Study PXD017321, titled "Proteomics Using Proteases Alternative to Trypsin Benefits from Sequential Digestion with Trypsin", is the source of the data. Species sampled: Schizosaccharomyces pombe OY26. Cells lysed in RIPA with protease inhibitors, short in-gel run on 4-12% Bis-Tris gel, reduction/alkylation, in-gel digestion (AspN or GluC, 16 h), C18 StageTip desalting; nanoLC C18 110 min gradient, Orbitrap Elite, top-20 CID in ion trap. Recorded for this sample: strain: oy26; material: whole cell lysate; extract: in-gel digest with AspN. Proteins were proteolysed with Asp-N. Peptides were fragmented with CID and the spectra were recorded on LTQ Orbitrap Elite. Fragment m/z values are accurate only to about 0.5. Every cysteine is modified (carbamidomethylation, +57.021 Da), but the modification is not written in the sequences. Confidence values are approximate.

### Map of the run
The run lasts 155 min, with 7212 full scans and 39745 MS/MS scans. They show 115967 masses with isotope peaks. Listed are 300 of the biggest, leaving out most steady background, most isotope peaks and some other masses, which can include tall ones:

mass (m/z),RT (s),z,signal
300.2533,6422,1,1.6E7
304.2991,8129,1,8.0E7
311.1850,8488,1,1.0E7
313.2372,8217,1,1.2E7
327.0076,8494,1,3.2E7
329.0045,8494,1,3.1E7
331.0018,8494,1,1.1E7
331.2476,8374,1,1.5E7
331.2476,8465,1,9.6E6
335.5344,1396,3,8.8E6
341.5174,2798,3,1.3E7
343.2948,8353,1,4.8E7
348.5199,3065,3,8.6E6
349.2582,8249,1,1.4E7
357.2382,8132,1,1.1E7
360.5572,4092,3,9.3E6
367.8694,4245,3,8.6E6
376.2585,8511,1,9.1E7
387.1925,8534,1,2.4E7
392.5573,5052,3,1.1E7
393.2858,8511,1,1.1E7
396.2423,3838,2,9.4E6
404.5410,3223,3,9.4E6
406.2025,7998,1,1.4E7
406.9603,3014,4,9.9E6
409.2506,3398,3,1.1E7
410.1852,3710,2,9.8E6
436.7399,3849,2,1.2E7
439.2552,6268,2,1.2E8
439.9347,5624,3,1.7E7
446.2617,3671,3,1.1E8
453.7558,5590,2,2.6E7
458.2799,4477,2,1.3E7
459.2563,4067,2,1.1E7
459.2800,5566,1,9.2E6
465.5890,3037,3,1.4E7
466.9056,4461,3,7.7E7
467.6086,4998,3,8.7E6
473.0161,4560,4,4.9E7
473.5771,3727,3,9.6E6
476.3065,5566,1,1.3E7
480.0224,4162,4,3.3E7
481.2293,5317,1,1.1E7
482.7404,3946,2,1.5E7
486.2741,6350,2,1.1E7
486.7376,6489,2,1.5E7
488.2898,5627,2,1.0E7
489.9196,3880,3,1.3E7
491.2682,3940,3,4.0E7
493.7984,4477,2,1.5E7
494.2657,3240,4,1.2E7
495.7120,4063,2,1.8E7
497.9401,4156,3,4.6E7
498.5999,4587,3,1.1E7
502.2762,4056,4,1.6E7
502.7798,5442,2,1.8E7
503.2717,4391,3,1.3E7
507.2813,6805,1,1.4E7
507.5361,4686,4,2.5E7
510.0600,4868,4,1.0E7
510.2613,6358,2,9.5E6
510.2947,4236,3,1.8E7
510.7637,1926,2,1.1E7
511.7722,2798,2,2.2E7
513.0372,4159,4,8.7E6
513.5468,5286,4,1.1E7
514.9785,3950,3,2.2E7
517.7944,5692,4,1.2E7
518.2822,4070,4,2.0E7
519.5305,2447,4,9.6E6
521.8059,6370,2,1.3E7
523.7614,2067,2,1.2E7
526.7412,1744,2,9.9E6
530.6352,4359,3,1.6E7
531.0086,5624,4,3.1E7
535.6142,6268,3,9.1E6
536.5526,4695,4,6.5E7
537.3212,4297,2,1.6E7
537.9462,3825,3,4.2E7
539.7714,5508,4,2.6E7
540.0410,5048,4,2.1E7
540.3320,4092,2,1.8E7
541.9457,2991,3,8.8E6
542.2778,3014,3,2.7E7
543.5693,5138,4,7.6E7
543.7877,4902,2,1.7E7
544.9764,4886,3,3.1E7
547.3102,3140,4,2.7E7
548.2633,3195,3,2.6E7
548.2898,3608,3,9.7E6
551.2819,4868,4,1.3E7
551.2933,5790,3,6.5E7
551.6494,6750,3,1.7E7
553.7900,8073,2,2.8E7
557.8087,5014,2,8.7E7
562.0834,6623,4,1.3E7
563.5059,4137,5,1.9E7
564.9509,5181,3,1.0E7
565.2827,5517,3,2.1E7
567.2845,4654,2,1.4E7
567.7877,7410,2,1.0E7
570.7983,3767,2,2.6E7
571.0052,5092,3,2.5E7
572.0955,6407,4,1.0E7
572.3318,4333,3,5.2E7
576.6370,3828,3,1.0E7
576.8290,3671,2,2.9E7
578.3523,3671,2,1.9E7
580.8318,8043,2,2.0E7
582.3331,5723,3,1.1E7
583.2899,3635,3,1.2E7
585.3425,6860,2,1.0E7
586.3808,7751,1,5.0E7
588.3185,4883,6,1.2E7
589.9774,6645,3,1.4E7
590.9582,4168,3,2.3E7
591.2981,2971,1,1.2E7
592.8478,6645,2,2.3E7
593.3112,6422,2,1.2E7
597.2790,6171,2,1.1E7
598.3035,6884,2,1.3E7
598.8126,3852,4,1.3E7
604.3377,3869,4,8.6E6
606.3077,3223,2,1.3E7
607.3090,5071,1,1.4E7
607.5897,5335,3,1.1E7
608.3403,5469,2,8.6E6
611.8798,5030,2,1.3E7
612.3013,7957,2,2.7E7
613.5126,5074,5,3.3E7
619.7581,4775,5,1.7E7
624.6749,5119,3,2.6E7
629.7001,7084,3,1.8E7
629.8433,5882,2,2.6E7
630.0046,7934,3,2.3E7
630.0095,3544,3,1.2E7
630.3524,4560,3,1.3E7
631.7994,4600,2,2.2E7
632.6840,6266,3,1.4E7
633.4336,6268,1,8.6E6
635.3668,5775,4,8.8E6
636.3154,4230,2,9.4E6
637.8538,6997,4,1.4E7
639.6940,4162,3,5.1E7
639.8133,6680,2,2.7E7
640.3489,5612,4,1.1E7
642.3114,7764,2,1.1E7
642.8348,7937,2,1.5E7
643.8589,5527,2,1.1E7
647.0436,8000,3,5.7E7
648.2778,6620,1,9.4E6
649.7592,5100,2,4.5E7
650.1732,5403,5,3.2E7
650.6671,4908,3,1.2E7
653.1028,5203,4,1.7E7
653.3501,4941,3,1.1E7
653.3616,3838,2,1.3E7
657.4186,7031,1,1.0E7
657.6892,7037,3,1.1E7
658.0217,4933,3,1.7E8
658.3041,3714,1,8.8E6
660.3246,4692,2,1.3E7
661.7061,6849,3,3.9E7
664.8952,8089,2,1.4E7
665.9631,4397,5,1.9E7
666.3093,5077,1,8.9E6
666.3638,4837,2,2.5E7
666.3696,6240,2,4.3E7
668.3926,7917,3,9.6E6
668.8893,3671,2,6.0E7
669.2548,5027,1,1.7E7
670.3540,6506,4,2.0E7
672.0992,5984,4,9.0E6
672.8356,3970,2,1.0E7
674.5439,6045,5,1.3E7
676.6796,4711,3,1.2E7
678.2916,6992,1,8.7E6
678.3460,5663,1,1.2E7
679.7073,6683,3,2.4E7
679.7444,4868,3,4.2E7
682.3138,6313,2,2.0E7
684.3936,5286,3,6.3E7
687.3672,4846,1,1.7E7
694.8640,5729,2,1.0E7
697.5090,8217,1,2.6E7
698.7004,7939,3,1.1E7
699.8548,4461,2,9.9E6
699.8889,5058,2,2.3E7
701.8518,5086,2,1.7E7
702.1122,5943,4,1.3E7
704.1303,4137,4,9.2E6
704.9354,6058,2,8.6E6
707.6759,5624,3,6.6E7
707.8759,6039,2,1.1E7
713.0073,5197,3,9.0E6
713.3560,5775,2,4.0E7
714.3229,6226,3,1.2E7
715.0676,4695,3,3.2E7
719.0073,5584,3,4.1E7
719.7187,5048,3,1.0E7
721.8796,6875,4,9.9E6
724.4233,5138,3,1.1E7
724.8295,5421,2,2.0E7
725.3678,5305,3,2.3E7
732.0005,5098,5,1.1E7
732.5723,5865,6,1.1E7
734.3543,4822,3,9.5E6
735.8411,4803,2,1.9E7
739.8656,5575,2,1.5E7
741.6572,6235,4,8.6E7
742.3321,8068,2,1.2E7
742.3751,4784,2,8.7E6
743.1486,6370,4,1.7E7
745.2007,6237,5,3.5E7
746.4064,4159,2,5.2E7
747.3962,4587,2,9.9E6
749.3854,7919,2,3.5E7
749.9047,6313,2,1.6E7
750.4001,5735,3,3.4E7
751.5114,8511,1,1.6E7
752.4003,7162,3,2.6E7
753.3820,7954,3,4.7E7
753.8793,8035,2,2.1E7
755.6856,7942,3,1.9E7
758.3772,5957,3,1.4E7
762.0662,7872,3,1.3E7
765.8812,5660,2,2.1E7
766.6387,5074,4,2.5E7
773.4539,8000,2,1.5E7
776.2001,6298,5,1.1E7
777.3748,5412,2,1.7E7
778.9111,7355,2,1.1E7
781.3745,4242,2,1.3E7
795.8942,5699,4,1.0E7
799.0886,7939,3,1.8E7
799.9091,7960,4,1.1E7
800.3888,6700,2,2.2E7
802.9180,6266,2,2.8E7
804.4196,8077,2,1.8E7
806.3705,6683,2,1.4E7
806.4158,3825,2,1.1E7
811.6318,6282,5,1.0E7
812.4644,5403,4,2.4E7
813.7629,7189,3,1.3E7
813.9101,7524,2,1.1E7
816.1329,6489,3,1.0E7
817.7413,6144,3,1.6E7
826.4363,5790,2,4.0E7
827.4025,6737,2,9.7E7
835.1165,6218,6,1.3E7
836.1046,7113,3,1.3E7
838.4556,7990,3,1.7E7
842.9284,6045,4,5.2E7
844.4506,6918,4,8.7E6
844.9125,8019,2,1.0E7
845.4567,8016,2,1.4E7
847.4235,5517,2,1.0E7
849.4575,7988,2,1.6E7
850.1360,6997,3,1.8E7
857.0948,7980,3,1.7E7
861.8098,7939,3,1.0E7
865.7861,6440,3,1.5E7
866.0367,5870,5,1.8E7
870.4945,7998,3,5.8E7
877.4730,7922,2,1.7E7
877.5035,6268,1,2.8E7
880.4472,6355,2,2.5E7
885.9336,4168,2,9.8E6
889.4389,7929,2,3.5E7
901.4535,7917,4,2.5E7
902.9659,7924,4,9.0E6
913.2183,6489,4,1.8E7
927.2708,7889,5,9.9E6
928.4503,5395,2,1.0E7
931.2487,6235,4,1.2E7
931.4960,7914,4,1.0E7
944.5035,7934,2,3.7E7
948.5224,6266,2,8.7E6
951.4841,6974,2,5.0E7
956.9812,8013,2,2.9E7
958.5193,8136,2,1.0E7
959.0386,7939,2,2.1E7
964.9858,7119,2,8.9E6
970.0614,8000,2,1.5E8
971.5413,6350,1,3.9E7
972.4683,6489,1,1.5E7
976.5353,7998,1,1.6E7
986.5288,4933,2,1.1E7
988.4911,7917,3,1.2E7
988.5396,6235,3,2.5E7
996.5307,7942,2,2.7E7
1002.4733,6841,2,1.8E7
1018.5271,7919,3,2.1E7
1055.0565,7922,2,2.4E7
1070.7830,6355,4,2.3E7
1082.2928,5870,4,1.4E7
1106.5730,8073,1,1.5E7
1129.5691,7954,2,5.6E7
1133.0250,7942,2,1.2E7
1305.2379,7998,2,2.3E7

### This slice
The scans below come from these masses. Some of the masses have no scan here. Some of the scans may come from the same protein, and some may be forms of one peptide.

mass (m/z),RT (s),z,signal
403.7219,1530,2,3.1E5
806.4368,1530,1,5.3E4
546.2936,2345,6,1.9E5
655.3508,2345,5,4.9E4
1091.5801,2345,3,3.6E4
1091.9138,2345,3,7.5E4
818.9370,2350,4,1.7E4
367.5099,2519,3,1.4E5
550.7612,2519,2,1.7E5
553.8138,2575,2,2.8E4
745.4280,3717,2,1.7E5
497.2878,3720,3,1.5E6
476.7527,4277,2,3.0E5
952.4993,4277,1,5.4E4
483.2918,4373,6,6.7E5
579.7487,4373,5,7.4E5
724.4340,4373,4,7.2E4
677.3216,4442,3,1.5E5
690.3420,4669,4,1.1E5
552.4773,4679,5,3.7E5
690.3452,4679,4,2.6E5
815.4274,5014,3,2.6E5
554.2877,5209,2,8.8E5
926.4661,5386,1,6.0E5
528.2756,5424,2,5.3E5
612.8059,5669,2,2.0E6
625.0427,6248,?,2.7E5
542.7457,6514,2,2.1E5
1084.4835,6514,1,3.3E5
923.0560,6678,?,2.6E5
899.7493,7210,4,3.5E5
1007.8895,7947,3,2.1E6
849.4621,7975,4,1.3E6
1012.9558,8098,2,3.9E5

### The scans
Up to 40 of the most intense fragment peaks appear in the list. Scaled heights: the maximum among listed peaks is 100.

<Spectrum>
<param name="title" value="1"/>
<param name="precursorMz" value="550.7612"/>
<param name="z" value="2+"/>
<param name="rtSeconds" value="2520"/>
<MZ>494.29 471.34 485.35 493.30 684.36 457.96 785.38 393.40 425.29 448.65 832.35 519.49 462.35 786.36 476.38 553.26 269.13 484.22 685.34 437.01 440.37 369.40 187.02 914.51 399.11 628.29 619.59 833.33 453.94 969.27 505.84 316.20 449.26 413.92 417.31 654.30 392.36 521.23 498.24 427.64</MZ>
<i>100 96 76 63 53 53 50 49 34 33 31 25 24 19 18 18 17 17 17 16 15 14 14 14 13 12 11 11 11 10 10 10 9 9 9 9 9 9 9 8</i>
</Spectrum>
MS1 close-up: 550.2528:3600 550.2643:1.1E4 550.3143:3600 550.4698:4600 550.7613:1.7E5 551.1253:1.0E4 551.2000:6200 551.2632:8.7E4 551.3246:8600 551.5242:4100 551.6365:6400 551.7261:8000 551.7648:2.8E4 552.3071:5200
Marked peaks: y2 +HL 269.13, y3 +R 425.29, y4 +Q 553.26, y5 +M 684.36, y6 +T 785.38, y6++ 393.40, y7 +E 914.51, y7++ 457.96, y8++ +A 493.30, b2 +DA 187.02, b3 +E 316.20, b7 832.35, b8 +H 969.27, b8++ 485.35, b4-H2O 399.11, y5 isotope 685.34, y6 isotope 786.36, b7 isotope 833.33
Peptide candidates:
  DAETMQRHL - very high
Protein: Eukaryotic translation initiation factor 3 subunit A (tif32, O74760)

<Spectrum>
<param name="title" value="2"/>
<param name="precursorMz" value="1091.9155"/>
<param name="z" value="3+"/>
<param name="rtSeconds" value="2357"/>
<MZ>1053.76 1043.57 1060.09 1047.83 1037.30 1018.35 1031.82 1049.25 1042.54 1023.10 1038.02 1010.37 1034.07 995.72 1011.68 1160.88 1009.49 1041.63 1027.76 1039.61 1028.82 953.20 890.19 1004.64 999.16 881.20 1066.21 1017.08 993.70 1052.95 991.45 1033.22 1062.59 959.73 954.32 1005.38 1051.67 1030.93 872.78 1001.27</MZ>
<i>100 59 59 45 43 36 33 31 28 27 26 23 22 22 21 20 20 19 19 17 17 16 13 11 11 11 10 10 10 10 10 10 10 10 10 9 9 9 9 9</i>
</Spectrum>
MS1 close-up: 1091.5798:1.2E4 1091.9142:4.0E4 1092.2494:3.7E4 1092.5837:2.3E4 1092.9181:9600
Marked peaks: y8 1009.49, y16++ 1018.35, y18++ +RE 1160.88, y14++ or b13++ 890.19
Peptide candidates:
  DREIFYEREKQRKEVQERKHEQAIK via the M+1 peak - low
Protein: Eukaryotic translation initiation factor 3 subunit A (tif32, O74760), if the peptide is right

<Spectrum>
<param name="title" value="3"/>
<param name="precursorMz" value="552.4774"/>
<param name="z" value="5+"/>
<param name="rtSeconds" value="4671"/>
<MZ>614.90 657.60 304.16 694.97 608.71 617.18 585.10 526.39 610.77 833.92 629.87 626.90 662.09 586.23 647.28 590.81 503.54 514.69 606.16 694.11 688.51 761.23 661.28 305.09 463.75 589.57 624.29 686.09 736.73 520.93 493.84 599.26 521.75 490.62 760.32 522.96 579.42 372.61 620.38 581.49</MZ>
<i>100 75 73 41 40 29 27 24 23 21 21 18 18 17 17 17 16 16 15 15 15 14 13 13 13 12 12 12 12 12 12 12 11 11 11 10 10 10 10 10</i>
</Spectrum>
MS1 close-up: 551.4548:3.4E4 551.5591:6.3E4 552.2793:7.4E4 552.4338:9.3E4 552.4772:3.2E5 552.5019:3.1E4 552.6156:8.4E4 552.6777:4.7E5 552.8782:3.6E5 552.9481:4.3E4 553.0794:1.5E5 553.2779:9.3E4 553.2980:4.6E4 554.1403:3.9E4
Marked peaks: y2 +ER 304.16, y5 +IDD 647.28, y6 +N 761.23, y11++ 694.97, y15+++ 608.71, y16+++ +F 657.60, b6 661.28, b12++ or y11-H2O++ 686.09
Peptide candidates:
  DKKAFAQFASYIHAYKQNIDDER - very high
Protein: Eukaryotic translation initiation factor 3 subunit A (tif32, O74760)

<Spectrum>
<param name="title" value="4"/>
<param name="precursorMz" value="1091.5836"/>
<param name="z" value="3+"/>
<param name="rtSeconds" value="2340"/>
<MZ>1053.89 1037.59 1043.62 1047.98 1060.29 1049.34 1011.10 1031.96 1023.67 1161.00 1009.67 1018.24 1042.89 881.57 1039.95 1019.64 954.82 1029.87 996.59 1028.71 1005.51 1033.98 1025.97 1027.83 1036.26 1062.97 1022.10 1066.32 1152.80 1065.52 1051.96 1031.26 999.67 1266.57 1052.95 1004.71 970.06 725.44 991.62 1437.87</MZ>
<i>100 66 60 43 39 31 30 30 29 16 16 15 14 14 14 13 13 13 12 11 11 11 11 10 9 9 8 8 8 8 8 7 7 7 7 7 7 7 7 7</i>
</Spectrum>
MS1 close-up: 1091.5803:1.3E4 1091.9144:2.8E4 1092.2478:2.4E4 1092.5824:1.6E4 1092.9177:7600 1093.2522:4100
Marked peaks: y6 725.44, y8 +RK 1009.67, y10 +QE 1266.57, y16++ 1018.24, y18++ +RE 1161.00, b14++ 954.82, b23+++ 1005.51, b24+++ +I 1042.89, y8-H2O 991.62
Peptide candidates:
  DREIFYEREKQRKEVQERKHEQAIK - high
Protein: Eukaryotic translation initiation factor 3 subunit A (tif32, O74760)

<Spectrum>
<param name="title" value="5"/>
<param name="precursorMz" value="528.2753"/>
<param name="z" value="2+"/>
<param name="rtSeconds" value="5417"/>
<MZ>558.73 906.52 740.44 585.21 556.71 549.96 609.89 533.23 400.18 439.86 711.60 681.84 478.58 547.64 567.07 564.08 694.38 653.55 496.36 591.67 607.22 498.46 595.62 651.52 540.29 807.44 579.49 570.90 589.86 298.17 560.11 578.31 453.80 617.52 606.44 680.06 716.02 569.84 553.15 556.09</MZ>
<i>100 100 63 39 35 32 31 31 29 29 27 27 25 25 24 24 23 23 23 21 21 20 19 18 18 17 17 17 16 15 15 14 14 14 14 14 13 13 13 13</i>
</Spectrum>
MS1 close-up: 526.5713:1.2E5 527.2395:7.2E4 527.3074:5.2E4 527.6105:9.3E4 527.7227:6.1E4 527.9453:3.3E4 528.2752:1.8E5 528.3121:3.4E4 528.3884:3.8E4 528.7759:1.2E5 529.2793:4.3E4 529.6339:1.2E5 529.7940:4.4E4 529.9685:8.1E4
Marked peaks: y4 540.29, y5 +L 653.55, y6 +S 740.44, b7 807.44, b8 +V 906.52, b3-H2O 298.17
Peptide candidates:
  DSISLKYVM - very high
Protein: Eukaryotic translation initiation factor 3 subunit A (tif32, O74760)

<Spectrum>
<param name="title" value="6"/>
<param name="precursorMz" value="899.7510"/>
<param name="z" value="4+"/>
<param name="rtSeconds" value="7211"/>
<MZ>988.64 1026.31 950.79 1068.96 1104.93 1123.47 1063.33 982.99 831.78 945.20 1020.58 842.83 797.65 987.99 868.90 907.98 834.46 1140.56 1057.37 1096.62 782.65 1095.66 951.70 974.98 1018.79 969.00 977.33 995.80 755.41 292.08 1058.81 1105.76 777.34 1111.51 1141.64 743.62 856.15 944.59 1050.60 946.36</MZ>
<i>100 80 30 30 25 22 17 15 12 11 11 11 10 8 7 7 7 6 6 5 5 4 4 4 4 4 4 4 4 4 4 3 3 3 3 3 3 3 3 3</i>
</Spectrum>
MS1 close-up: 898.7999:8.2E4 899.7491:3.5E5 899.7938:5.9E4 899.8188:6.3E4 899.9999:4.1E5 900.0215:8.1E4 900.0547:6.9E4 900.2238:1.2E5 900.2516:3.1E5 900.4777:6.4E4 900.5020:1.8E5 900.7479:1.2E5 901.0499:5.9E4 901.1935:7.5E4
Marked peaks: y10 1140.56, y13++ +KLQ 755.41, y19++ 1104.93, y20+++ +H 782.65, y21+++ +F 831.78, y24+++ +EVE 950.79, y25+++ +L 988.64, y26+++ +I 1026.31, y27+++ +Q 1068.96, b14++ 842.83, y19-H2O++ 1095.66, y10 isotope 1141.64
Peptide candidates:
  DLYQILEVEFHPLSICKKLQPIIKRLAESN via the M+1 peak - high
Protein: Eukaryotic translation initiation factor 3 subunit A (tif32, O74760)

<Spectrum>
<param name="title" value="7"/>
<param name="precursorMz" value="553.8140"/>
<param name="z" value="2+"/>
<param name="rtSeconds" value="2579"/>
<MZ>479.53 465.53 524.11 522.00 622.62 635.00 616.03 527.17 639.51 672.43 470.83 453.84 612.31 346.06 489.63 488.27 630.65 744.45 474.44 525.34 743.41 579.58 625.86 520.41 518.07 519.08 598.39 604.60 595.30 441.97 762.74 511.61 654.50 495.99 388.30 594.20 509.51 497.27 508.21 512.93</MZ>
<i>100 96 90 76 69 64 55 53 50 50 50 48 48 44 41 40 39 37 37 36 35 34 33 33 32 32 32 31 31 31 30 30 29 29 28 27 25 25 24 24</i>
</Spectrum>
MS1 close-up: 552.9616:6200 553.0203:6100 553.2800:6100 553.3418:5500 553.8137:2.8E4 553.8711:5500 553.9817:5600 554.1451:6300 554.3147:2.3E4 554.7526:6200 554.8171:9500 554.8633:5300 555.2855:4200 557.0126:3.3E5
Marked peaks: y6 672.43, y7 +A 743.41, y8++ +Y 453.84
Peptide candidates:
  EAYAKAKNVI - very high
Protein: Eukaryotic translation initiation factor 3 subunit A (tif32, O74760)

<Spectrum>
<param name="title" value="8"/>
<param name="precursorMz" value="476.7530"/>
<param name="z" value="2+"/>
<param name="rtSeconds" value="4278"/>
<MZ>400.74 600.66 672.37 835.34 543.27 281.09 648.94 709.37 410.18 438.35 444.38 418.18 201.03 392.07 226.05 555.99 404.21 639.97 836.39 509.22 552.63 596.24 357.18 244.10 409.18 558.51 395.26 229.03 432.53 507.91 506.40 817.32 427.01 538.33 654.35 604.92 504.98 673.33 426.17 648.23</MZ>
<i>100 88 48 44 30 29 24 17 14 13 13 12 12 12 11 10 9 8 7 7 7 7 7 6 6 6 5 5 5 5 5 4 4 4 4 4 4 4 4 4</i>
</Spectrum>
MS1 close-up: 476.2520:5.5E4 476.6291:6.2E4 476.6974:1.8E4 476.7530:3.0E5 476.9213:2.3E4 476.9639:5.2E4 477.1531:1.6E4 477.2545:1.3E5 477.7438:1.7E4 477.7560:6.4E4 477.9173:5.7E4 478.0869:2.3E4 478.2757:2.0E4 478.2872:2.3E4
Marked peaks: y2 +YV 281.09, y3 +E 410.18, y4 +V 509.22, y5 +S 596.24, y6 +I 709.37, b2 +DK 244.10, b3 +I 357.18, b5 +SV 543.27, b6 +E 672.37, b7 +Y 835.34, b7++ 418.18, y3-H2O 392.07, b2-H2O 226.05, b4-H2O 426.17, b6-H2O 654.35, b7-H2O 817.32, b6 isotope 673.33, b7 isotope 836.39
Peptide candidates:
  DKISVEYV - very high
Protein: Eukaryotic translation initiation factor 3 subunit A (tif32, O74760)

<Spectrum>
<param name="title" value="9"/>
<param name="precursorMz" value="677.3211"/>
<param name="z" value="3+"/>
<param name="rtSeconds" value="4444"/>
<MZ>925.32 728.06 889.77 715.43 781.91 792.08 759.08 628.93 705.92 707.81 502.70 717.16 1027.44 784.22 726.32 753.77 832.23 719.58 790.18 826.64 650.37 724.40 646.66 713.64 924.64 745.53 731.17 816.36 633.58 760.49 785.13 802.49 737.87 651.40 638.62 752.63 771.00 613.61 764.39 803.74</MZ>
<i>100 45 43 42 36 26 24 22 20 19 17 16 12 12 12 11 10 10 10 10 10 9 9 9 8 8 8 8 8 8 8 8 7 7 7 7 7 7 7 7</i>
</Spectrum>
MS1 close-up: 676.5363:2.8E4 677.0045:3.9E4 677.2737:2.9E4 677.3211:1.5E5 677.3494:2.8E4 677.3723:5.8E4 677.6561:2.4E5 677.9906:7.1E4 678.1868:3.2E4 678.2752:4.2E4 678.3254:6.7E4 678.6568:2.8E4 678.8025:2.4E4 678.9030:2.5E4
Marked peaks: y9 1027.44, y13++ 728.06, y14++ +K 792.08, b9++ 502.70, b13++ 707.81, b15++ +FT 832.23, b16++ +D 889.77, b17++ +A 925.32, y7-NH3 784.22, b7-NH3 816.36, y7-NH3 isotope 785.13
Peptide candidates:
  DQFGKEKAVPEQGFTDAY - high
Protein: Uncharacterized J domain-containing protein C4H3.01 (SPAC4H3.01, Q10209)

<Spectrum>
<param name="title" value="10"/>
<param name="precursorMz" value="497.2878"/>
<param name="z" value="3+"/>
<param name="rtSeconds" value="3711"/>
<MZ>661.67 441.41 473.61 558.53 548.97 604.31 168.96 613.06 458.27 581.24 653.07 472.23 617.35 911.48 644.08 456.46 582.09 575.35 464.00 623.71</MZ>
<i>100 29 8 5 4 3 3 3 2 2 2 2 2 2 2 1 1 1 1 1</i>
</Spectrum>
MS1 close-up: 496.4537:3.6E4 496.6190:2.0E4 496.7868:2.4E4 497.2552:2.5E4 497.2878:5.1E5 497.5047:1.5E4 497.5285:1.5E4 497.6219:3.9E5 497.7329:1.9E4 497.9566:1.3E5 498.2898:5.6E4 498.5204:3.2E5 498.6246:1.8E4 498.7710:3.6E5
Marked peaks: y4 472.23, y8 911.48, y10++ +GK 548.97, y11++ +Q 613.06, y12++ +P 661.67, y12+++ 441.41, y13+++ +P 473.61, b2 +AP 168.96
Peptide candidates:
  APPQGKPENVLRLA - high
Protein: Eukaryotic translation initiation factor 3 subunit A (tif32, O74760)

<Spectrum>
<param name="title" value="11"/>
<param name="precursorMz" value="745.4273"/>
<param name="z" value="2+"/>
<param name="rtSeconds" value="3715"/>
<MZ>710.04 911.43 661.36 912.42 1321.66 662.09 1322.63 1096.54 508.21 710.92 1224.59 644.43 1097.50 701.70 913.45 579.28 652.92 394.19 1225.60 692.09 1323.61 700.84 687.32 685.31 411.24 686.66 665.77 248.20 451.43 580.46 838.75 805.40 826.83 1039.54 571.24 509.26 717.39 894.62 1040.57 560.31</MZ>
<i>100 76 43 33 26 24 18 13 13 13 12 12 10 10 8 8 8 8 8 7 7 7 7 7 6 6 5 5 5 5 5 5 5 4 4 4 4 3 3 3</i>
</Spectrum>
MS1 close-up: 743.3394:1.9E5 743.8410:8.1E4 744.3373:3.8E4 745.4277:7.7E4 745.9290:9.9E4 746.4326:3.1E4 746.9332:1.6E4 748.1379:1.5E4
Marked peaks: y5 571.24, y6 +N 685.31, y8 +PE 911.43, y9 +K 1039.54, y10 +G 1096.54, y11 +Q 1224.59, y12 +P 1321.66, y12++ 661.36, y13++ +P 710.04, b4 394.19, b6 +GK 579.28, b8 +PE 805.40, b12++ 644.43, b3-H2O 248.20, y8 isotope 912.42, y9 isotope 1040.57, y10 isotope 1097.50, y11 isotope 1225.60, y12 isotope 1322.63
Peptide candidates:
  APPQGKPENVLRLA - very high
Protein: Eukaryotic translation initiation factor 3 subunit A (tif32, O74760)

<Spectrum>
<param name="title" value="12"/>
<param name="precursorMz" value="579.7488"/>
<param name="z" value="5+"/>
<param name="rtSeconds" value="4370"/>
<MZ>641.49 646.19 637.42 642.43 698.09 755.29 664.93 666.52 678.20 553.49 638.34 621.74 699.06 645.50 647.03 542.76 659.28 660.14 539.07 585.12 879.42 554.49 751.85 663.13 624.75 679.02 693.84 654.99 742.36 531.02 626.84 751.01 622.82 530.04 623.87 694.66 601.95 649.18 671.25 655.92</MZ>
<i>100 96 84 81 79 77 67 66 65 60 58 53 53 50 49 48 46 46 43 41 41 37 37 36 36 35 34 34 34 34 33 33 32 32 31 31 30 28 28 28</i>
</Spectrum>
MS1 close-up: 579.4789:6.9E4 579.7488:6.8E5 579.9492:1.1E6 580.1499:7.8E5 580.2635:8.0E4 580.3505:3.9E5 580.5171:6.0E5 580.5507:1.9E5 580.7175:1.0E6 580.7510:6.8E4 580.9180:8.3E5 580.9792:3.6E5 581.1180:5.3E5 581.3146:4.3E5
Marked peaks: y13++ 751.01, b13++ 698.09, b14++ +N 755.29
Peptide candidates:
  DAKSKNARLALLLNLSKTPTRETLIK - high
Protein: Eukaryotic translation initiation factor 3 subunit A (tif32, O74760)

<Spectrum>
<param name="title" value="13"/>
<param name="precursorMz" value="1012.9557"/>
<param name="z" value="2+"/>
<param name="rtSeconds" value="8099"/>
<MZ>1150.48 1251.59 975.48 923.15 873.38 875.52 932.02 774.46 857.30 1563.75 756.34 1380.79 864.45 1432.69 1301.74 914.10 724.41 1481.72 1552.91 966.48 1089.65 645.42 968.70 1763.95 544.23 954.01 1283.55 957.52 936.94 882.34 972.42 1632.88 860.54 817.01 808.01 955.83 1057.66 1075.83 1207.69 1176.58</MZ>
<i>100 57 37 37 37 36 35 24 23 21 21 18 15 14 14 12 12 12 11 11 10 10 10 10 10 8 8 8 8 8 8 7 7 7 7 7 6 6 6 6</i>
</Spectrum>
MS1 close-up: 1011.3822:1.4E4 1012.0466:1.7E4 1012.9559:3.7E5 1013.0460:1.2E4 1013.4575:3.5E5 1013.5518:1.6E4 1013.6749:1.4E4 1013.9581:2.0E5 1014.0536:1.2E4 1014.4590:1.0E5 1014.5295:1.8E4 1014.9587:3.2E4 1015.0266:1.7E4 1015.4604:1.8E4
Marked peaks: y7 724.41, y11 1150.48, y12 +T 1251.59, y13 +E 1380.79, y14 +T 1481.72, y15 +A 1552.91, b5 544.23, b6 +T 645.42, b7 +E 774.46, b8 +T 875.52, b9 +P 972.42, b12 +ESI 1301.74, b13 +M 1432.69, b14 +M 1563.75, b16 +SL 1763.95, b7-H2O 756.34, b12-H2O 1283.55, b15-H2O 1632.88
Peptide candidates:
  DDLEATETPESIMMSLVSG - very high
Protein: Eukaryotic translation initiation factor 3 subunit A (tif32, O74760)

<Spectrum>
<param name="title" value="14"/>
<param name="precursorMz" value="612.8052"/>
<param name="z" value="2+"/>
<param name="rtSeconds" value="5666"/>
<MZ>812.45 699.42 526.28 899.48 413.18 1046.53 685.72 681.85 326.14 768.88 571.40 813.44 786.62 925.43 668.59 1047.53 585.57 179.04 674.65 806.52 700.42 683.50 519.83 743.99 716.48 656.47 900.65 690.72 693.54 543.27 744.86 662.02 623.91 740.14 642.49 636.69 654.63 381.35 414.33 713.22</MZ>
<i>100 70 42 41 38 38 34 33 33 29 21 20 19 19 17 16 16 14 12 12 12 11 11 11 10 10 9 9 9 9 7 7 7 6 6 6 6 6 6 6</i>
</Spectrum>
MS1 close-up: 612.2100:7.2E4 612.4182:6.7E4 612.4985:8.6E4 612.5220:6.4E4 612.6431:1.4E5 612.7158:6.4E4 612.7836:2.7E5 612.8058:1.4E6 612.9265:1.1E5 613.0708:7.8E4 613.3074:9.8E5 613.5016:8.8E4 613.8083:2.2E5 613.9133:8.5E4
Marked peaks: y1 +C 179.04, y2 +F 326.14, y3 +S 413.18, y4 +L 526.28, y8 925.43, y9++ +I 519.83, b5 543.27, b7 +GV 699.42, b8 +L 812.45, b9 +S 899.48, b10 +F 1046.53, y3 isotope 414.33, b7 isotope 700.42, b8 isotope 813.44, b9 isotope 900.65, b10 isotope 1047.53
Peptide candidates:
  DAISRGVLSFC - very high
Protein: Eukaryotic translation initiation factor 3 subunit A (tif32, O74760)

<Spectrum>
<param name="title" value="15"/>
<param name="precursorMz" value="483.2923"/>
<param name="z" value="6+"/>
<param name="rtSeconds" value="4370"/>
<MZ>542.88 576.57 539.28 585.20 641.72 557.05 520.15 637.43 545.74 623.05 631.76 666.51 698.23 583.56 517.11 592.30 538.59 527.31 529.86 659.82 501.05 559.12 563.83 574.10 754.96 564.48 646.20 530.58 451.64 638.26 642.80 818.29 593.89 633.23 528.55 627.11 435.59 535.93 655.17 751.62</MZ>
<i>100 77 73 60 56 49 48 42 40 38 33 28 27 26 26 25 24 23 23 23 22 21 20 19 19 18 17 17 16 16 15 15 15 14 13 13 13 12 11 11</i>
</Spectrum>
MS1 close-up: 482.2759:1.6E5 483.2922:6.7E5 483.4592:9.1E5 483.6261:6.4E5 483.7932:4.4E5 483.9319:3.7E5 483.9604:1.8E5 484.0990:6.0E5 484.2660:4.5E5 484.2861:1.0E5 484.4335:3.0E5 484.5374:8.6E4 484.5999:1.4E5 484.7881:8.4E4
Marked peaks: y15+++ 576.57, b12++ 641.72, b14++ +LN 754.96, b13++ or b7-NH3 698.23
Peptide candidates:
  DAKSKNARLALLLNLSKTPTRETLIK - high
Protein: Eukaryotic translation initiation factor 3 subunit A (tif32, O74760)

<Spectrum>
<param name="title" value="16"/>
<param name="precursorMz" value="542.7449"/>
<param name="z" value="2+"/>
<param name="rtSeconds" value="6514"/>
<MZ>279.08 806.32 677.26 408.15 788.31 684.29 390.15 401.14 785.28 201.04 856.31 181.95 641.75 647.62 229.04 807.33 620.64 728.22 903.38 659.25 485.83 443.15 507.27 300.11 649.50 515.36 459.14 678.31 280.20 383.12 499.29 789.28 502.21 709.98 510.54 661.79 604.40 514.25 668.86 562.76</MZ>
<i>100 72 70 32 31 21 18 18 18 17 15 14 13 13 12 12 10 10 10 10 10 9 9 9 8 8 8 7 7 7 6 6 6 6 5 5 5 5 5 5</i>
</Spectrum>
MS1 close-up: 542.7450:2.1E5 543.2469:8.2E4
Marked peaks: y1 +Y 181.95, y2 +P 279.08, y3 +E 408.15, y5 +FE 684.29, y6 +T 785.28, y7 +A 856.31, b2 +DL 229.04, b3 +A 300.11, b4 +T 401.14, b6 +FE 677.26, b7 +E 806.32, b8 +P 903.38, y3-H2O 390.15, b4-H2O 383.12, b6-H2O 659.25, b7-H2O 788.31, a2 201.04, b6 isotope 678.31, b7 isotope 807.33
Peptide candidates:
  DLATFEEPY - very high
Protein: Eukaryotic translation initiation factor 3 subunit A (tif32, O74760)

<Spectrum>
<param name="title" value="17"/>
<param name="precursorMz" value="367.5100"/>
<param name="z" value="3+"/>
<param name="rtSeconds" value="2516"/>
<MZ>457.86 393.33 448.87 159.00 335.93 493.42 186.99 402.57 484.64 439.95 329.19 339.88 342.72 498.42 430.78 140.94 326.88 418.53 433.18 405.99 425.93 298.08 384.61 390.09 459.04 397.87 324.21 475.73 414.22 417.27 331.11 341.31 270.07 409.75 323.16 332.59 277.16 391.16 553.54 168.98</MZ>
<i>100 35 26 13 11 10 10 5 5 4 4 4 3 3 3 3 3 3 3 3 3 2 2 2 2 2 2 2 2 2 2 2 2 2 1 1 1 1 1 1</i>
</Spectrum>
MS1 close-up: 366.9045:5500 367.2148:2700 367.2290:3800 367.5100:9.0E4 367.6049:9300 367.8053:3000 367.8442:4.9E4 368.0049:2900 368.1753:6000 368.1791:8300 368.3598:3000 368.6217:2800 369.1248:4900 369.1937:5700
The same neutral mass as scan 1, in a different charge state and at about the same time. Shared peaks include scan 1's b2, y6++, y7++ and y8++.
Marked peaks: y5++ 342.72, y6++ +T 393.33, y7++ +E 457.86, y8++ +A 493.42, b2 +DA 186.99, y7-H2O++ 448.87, b3-H2O 298.08, a2 159.00
Peptide candidates:
  DAETMQRHL - very high
Protein: Eukaryotic translation initiation factor 3 subunit A (tif32, O74760)

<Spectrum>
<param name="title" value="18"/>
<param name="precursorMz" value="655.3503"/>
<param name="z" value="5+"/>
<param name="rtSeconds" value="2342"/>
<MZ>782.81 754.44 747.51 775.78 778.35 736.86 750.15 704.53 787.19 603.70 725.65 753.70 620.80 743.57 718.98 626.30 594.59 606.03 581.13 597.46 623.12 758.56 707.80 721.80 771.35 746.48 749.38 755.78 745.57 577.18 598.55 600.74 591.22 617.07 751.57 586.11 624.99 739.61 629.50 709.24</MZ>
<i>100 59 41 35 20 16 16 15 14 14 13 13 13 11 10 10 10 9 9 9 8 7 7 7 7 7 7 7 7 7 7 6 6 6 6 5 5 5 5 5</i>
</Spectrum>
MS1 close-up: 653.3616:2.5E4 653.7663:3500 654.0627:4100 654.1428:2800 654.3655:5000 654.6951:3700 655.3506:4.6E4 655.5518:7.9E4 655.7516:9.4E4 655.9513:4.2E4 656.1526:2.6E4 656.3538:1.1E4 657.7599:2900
Marked peaks: no ion series assigned
Peptide candidates:
  DREIFYEREKQRKEVQERKHEQAIK - low
Protein: Eukaryotic translation initiation factor 3 subunit A (tif32, O74760), if the peptide is right

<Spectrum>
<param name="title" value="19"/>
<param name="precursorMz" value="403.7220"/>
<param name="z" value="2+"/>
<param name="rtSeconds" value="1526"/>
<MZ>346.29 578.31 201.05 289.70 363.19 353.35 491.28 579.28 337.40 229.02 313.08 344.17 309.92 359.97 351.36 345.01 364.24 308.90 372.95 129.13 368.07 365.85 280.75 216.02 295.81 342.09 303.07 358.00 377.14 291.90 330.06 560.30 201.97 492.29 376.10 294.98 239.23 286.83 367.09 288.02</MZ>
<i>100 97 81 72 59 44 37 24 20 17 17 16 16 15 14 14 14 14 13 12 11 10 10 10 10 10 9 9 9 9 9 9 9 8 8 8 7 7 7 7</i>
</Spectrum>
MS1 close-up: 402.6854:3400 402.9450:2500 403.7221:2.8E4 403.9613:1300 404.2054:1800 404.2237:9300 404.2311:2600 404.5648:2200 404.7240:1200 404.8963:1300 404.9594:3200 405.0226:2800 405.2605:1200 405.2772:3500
Marked peaks: y3 +SRT 363.19, y4 +K 491.28, y5 +S 578.31, y5++ 289.70, y6++ +L 346.29, b2 +DL 229.02, y5-H2O 560.30, a2 201.05, y3 isotope 364.24, y4 isotope 492.29, y5 isotope 579.28
Peptide candidates:
  DLSKSRT - high
Protein: Eukaryotic translation initiation factor 3 subunit A (tif32, O74760)

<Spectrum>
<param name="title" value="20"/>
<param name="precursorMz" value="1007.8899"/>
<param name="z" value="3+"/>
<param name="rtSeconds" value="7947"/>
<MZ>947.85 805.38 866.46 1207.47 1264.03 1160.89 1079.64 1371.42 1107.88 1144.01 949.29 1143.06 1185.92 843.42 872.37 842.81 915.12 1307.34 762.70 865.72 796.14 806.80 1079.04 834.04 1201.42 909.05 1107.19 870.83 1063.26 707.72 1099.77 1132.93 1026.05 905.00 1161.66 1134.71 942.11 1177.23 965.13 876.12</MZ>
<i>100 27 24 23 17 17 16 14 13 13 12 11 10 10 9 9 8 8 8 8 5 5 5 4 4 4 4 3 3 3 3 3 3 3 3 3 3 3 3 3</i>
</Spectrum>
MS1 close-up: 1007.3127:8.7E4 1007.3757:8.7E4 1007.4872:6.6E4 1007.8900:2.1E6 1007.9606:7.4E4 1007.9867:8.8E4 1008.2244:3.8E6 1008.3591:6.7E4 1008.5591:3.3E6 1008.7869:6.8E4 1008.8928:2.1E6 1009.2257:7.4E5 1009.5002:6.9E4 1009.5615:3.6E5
Marked peaks: b12++ 707.72, b16++ 949.29, b19++ +LFQ 1143.06, b20++ +Q 1207.47, b21++ +L 1264.03, b22++ +S 1307.34, b23++ +Q 1371.42, b24+++ +V 947.85, y13++ or b20+++ 805.38
Peptide candidates:
  DTAQYIRPLQQVILTRLFQQLSQVY - high
Protein: Eukaryotic translation initiation factor 3 subunit A (tif32, O74760)

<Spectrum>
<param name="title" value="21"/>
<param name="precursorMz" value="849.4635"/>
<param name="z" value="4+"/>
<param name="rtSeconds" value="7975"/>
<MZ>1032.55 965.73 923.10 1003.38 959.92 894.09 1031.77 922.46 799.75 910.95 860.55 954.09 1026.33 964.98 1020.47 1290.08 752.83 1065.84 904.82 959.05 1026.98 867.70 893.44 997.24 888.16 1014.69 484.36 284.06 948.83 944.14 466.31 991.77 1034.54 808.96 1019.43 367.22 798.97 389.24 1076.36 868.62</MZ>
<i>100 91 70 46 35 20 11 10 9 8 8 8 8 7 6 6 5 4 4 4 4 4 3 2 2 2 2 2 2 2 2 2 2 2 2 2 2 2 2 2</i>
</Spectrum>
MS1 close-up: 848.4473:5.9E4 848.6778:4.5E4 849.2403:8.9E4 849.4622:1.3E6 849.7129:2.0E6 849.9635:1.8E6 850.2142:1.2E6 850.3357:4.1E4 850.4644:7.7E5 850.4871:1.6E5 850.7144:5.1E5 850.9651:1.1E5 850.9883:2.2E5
Marked peaks: y25+++ 922.46, y27+++ +LQ 1003.38, b4 389.24, b17++ 894.09, b26+++ 910.95, b5-H2O 484.36
Peptide candidates:
  DSVSLQSTPSELITSQLTRIAKSLSSVLMRF - high
Protein: Eukaryotic translation initiation factor 3 subunit A (tif32, O74760)

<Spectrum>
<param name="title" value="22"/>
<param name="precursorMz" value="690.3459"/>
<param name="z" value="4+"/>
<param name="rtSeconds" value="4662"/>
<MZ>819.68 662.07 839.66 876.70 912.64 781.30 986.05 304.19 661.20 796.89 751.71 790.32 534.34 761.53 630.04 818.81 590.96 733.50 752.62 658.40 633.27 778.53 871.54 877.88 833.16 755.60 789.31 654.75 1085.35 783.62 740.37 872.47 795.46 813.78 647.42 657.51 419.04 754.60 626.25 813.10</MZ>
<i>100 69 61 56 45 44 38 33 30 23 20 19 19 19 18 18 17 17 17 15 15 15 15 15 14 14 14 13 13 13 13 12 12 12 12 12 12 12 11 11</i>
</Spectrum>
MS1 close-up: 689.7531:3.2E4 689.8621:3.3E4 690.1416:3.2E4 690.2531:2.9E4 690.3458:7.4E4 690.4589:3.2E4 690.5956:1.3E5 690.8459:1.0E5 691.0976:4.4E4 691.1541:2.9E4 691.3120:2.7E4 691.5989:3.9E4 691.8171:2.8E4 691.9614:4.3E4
The same neutral mass as scan 3, in a different charge state and at about the same time. Shared peaks include scan 3's y2, y5 and y16+++.
Marked peaks: y2 +ER 304.19, y3 +D 419.04, y4 +D 534.34, y5 +I 647.42, y9++ 590.96, y12++ +IHA 751.71, y13++ +Y 833.16, y14++ +S 876.70, y16+++ +FA 657.51, y18++ +AQ 1085.35, b7 789.31, b13++ 754.60, b14++ +A 790.32, y6 or a7 761.53, b15++ or y7-H2O 871.54
Peptide candidates:
  DKKAFAQFASYIHAYKQNIDDER - very high
Protein: Eukaryotic translation initiation factor 3 subunit A (tif32, O74760)

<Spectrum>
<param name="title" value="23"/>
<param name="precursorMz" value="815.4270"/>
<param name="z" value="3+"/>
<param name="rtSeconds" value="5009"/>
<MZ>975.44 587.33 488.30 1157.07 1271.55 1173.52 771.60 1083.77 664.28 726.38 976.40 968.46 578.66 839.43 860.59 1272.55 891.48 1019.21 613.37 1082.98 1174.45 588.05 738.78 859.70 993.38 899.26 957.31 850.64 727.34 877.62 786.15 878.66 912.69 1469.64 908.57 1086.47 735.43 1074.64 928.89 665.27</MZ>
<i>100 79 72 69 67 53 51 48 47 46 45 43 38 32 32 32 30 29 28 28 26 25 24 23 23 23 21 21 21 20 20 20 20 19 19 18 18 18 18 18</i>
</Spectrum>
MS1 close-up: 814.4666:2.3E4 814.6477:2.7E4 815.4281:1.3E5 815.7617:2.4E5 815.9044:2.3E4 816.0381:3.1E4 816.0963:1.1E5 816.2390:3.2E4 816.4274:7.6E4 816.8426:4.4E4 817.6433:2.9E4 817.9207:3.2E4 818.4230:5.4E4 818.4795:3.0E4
Marked peaks: y5 664.28, y8 +PTI 975.44, y8++ 488.30, y10 +PT 1173.52, y10++ 587.33, y13++ +SSE 738.78, y15++ +LE 859.70, b5 613.37, b6 +L 726.38, b7 +L 839.43, b8 +E 968.46, b11 +SSE 1271.55, b13 +PT 1469.64, b13++ 735.43, b18++ 1019.21, b19++ +Q 1082.98, b20++ +F 1157.07, b20+++ 771.60, y5 isotope 665.27, b6 isotope 727.34, y8 isotope 976.40, y10 isotope 1174.45, b11 isotope 1272.55
Peptide candidates:
  DKQQLLLESSEPTPTIKQQFN - very high
Protein: Uncharacterized J domain-containing protein C4H3.01 (SPAC4H3.01, Q10209)

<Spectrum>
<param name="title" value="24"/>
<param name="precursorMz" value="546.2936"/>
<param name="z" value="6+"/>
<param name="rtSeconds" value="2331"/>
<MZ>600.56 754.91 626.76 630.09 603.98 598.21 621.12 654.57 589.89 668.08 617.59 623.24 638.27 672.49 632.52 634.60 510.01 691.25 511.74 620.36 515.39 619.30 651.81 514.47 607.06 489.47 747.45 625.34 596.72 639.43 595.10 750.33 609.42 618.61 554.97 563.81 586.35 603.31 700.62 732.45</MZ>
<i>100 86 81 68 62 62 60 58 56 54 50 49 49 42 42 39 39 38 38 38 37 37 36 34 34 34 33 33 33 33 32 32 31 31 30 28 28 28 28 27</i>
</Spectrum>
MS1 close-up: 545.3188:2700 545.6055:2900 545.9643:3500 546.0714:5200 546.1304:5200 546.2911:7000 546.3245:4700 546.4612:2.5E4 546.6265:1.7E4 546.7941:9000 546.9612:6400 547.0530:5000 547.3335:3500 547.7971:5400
Marked peaks: no ion series assigned
Peptide candidates:
  DREIFYEREKQRKEVQERKHEQAIK - low
Protein: Eukaryotic translation initiation factor 3 subunit A (tif32, O74760), if the peptide is right

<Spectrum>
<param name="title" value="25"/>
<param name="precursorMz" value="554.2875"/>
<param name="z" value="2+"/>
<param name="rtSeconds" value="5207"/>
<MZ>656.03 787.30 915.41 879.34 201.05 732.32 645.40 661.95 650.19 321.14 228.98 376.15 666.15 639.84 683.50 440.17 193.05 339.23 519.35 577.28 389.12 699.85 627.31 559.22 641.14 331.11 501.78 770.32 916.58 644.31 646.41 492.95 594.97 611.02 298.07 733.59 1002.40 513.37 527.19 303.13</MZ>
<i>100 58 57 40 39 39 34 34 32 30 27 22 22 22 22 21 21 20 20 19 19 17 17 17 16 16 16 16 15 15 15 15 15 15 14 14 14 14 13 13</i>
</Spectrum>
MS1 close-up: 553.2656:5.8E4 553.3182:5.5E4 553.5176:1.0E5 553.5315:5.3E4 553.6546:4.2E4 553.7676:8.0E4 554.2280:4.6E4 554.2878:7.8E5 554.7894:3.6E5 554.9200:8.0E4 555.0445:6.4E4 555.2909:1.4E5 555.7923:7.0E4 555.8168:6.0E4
Marked peaks: y2 +SS 193.05, y3 +K 321.14, y6 +NPI 645.40, y7 +S 732.32, y8 +F 879.34, y8++ 440.17, b2 +DL 228.98, b3 +F 376.15, b5 +SN 577.28, b7 +PI 787.30, b8 +K 915.41, b9 +S 1002.40, b9++ 501.78, y3-H2O 303.13, y6-H2O 627.31, b5-H2O 559.22, b7-NH3 770.32, a2 201.05, y6 isotope 646.41, b8 isotope 916.58
Peptide candidates:
  DLFSNPIKSS - very high
Protein: Eukaryotic translation initiation factor 3 subunit A (tif32, O74760)

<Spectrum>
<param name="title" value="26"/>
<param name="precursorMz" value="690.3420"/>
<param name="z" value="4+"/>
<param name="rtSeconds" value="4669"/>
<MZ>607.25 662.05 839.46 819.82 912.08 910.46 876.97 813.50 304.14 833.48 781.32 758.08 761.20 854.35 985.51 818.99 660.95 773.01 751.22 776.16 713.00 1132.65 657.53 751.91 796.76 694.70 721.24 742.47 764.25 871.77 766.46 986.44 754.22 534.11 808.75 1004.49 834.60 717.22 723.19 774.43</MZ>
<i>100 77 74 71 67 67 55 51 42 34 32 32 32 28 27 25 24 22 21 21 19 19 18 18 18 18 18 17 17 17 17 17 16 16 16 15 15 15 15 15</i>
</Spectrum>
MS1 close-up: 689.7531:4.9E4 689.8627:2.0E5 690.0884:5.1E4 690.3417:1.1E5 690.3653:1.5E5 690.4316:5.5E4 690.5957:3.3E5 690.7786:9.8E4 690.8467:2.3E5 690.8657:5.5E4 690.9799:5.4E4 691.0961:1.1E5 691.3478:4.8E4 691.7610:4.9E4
The same neutral mass as scan 3, in a different charge state and at about the same time. Recurring here: that scan's y2, y6, y11++ and y16+++.
Marked peaks: y2 +ER 304.14, y4 +DD 534.11, y6 +NI 761.20, y11++ 694.70, y12++ +I 751.22, y15++ +ASY 912.08, y16++ +F 985.51, y16+++ 657.53, y21+++ 839.46, b13++ 754.22, b15++ +AY 871.77, b19+++ or y12-H2O++ 742.47
Peptide candidates:
  DKKAFAQFASYIHAYKQNIDDER - very high
Protein: Eukaryotic translation initiation factor 3 subunit A (tif32, O74760)

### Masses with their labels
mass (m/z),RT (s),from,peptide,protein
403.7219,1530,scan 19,DLSKSRT,tif32
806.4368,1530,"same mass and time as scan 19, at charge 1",DLSKSRT,tif32
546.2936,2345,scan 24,DREIFYEREKQRKEVQERKHEQAIK (uncertain),"tif32, if the peptide is right"
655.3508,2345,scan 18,DREIFYEREKQRKEVQERKHEQAIK (uncertain),"tif32, if the peptide is right"
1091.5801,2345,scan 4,DREIFYEREKQRKEVQERKHEQAIK,tif32
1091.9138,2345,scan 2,DREIFYEREKQRKEVQERKHEQAIK via the M+1 peak (uncertain),"tif32, if the peptide is right"
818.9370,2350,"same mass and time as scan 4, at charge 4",DREIFYEREKQRKEVQERKHEQAIK,tif32
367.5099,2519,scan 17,DAETMQRHL,tif32
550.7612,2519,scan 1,DAETMQRHL,tif32
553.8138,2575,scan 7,EAYAKAKNVI,tif32
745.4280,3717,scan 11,APPQGKPENVLRLA,tif32
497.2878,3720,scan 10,APPQGKPENVLRLA,tif32
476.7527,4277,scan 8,DKISVEYV,tif32
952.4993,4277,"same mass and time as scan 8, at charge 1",DKISVEYV,tif32
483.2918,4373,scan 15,DAKSKNARLALLLNLSKTPTRETLIK,tif32
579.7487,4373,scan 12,DAKSKNARLALLLNLSKTPTRETLIK,tif32
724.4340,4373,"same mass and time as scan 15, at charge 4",DAKSKNARLALLLNLSKTPTRETLIK,tif32
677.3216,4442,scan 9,DQFGKEKAVPEQGFTDAY,SPAC4H3.01
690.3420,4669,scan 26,DKKAFAQFASYIHAYKQNIDDER,tif32
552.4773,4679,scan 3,DKKAFAQFASYIHAYKQNIDDER,tif32
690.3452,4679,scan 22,DKKAFAQFASYIHAYKQNIDDER,tif32
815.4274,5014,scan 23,DKQQLLLESSEPTPTIKQQFN,SPAC4H3.01
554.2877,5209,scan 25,DLFSNPIKSS,tif32
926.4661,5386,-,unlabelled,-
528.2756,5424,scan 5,DSISLKYVM,tif32
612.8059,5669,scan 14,DAISRGVLSFC,tif32
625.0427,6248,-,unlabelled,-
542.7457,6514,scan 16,DLATFEEPY,tif32
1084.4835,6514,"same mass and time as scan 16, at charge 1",DLATFEEPY,tif32
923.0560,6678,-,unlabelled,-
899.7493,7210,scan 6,DLYQILEVEFHPLSICKKLQPIIKRLAESN via the M+1 peak,tif32
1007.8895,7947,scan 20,DTAQYIRPLQQVILTRLFQQLSQVY,tif32
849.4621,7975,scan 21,DSVSLQSTPSELITSQLTRIAKSLSSVLMRF,tif32
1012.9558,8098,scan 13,DDLEATETPESIMMSLVSG,tif32

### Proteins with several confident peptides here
- Scans 1, 3, 4, 5, 6, 7, 8, 10, 11, 12, 13, 14, 15, 16, 17, 19, 20, 21, 22, 25 and 26: 16 peptides of Eukaryotic translation initiation factor 3 subunit A (tif32, O74760). These scans cover residues 2-15, 110-143, 224-232, 340-376, 382-454, 490-530, 708-755 and 761-770 of its 932 residues. Scans 2, 18 and 24 may belong here too.
- Scans 9 and 23: 2 peptides of Uncharacterized J domain-containing protein C4H3.01 (SPAC4H3.01, Q10209). These scans cover residues 71-88 and 128-148 of its 392 residues.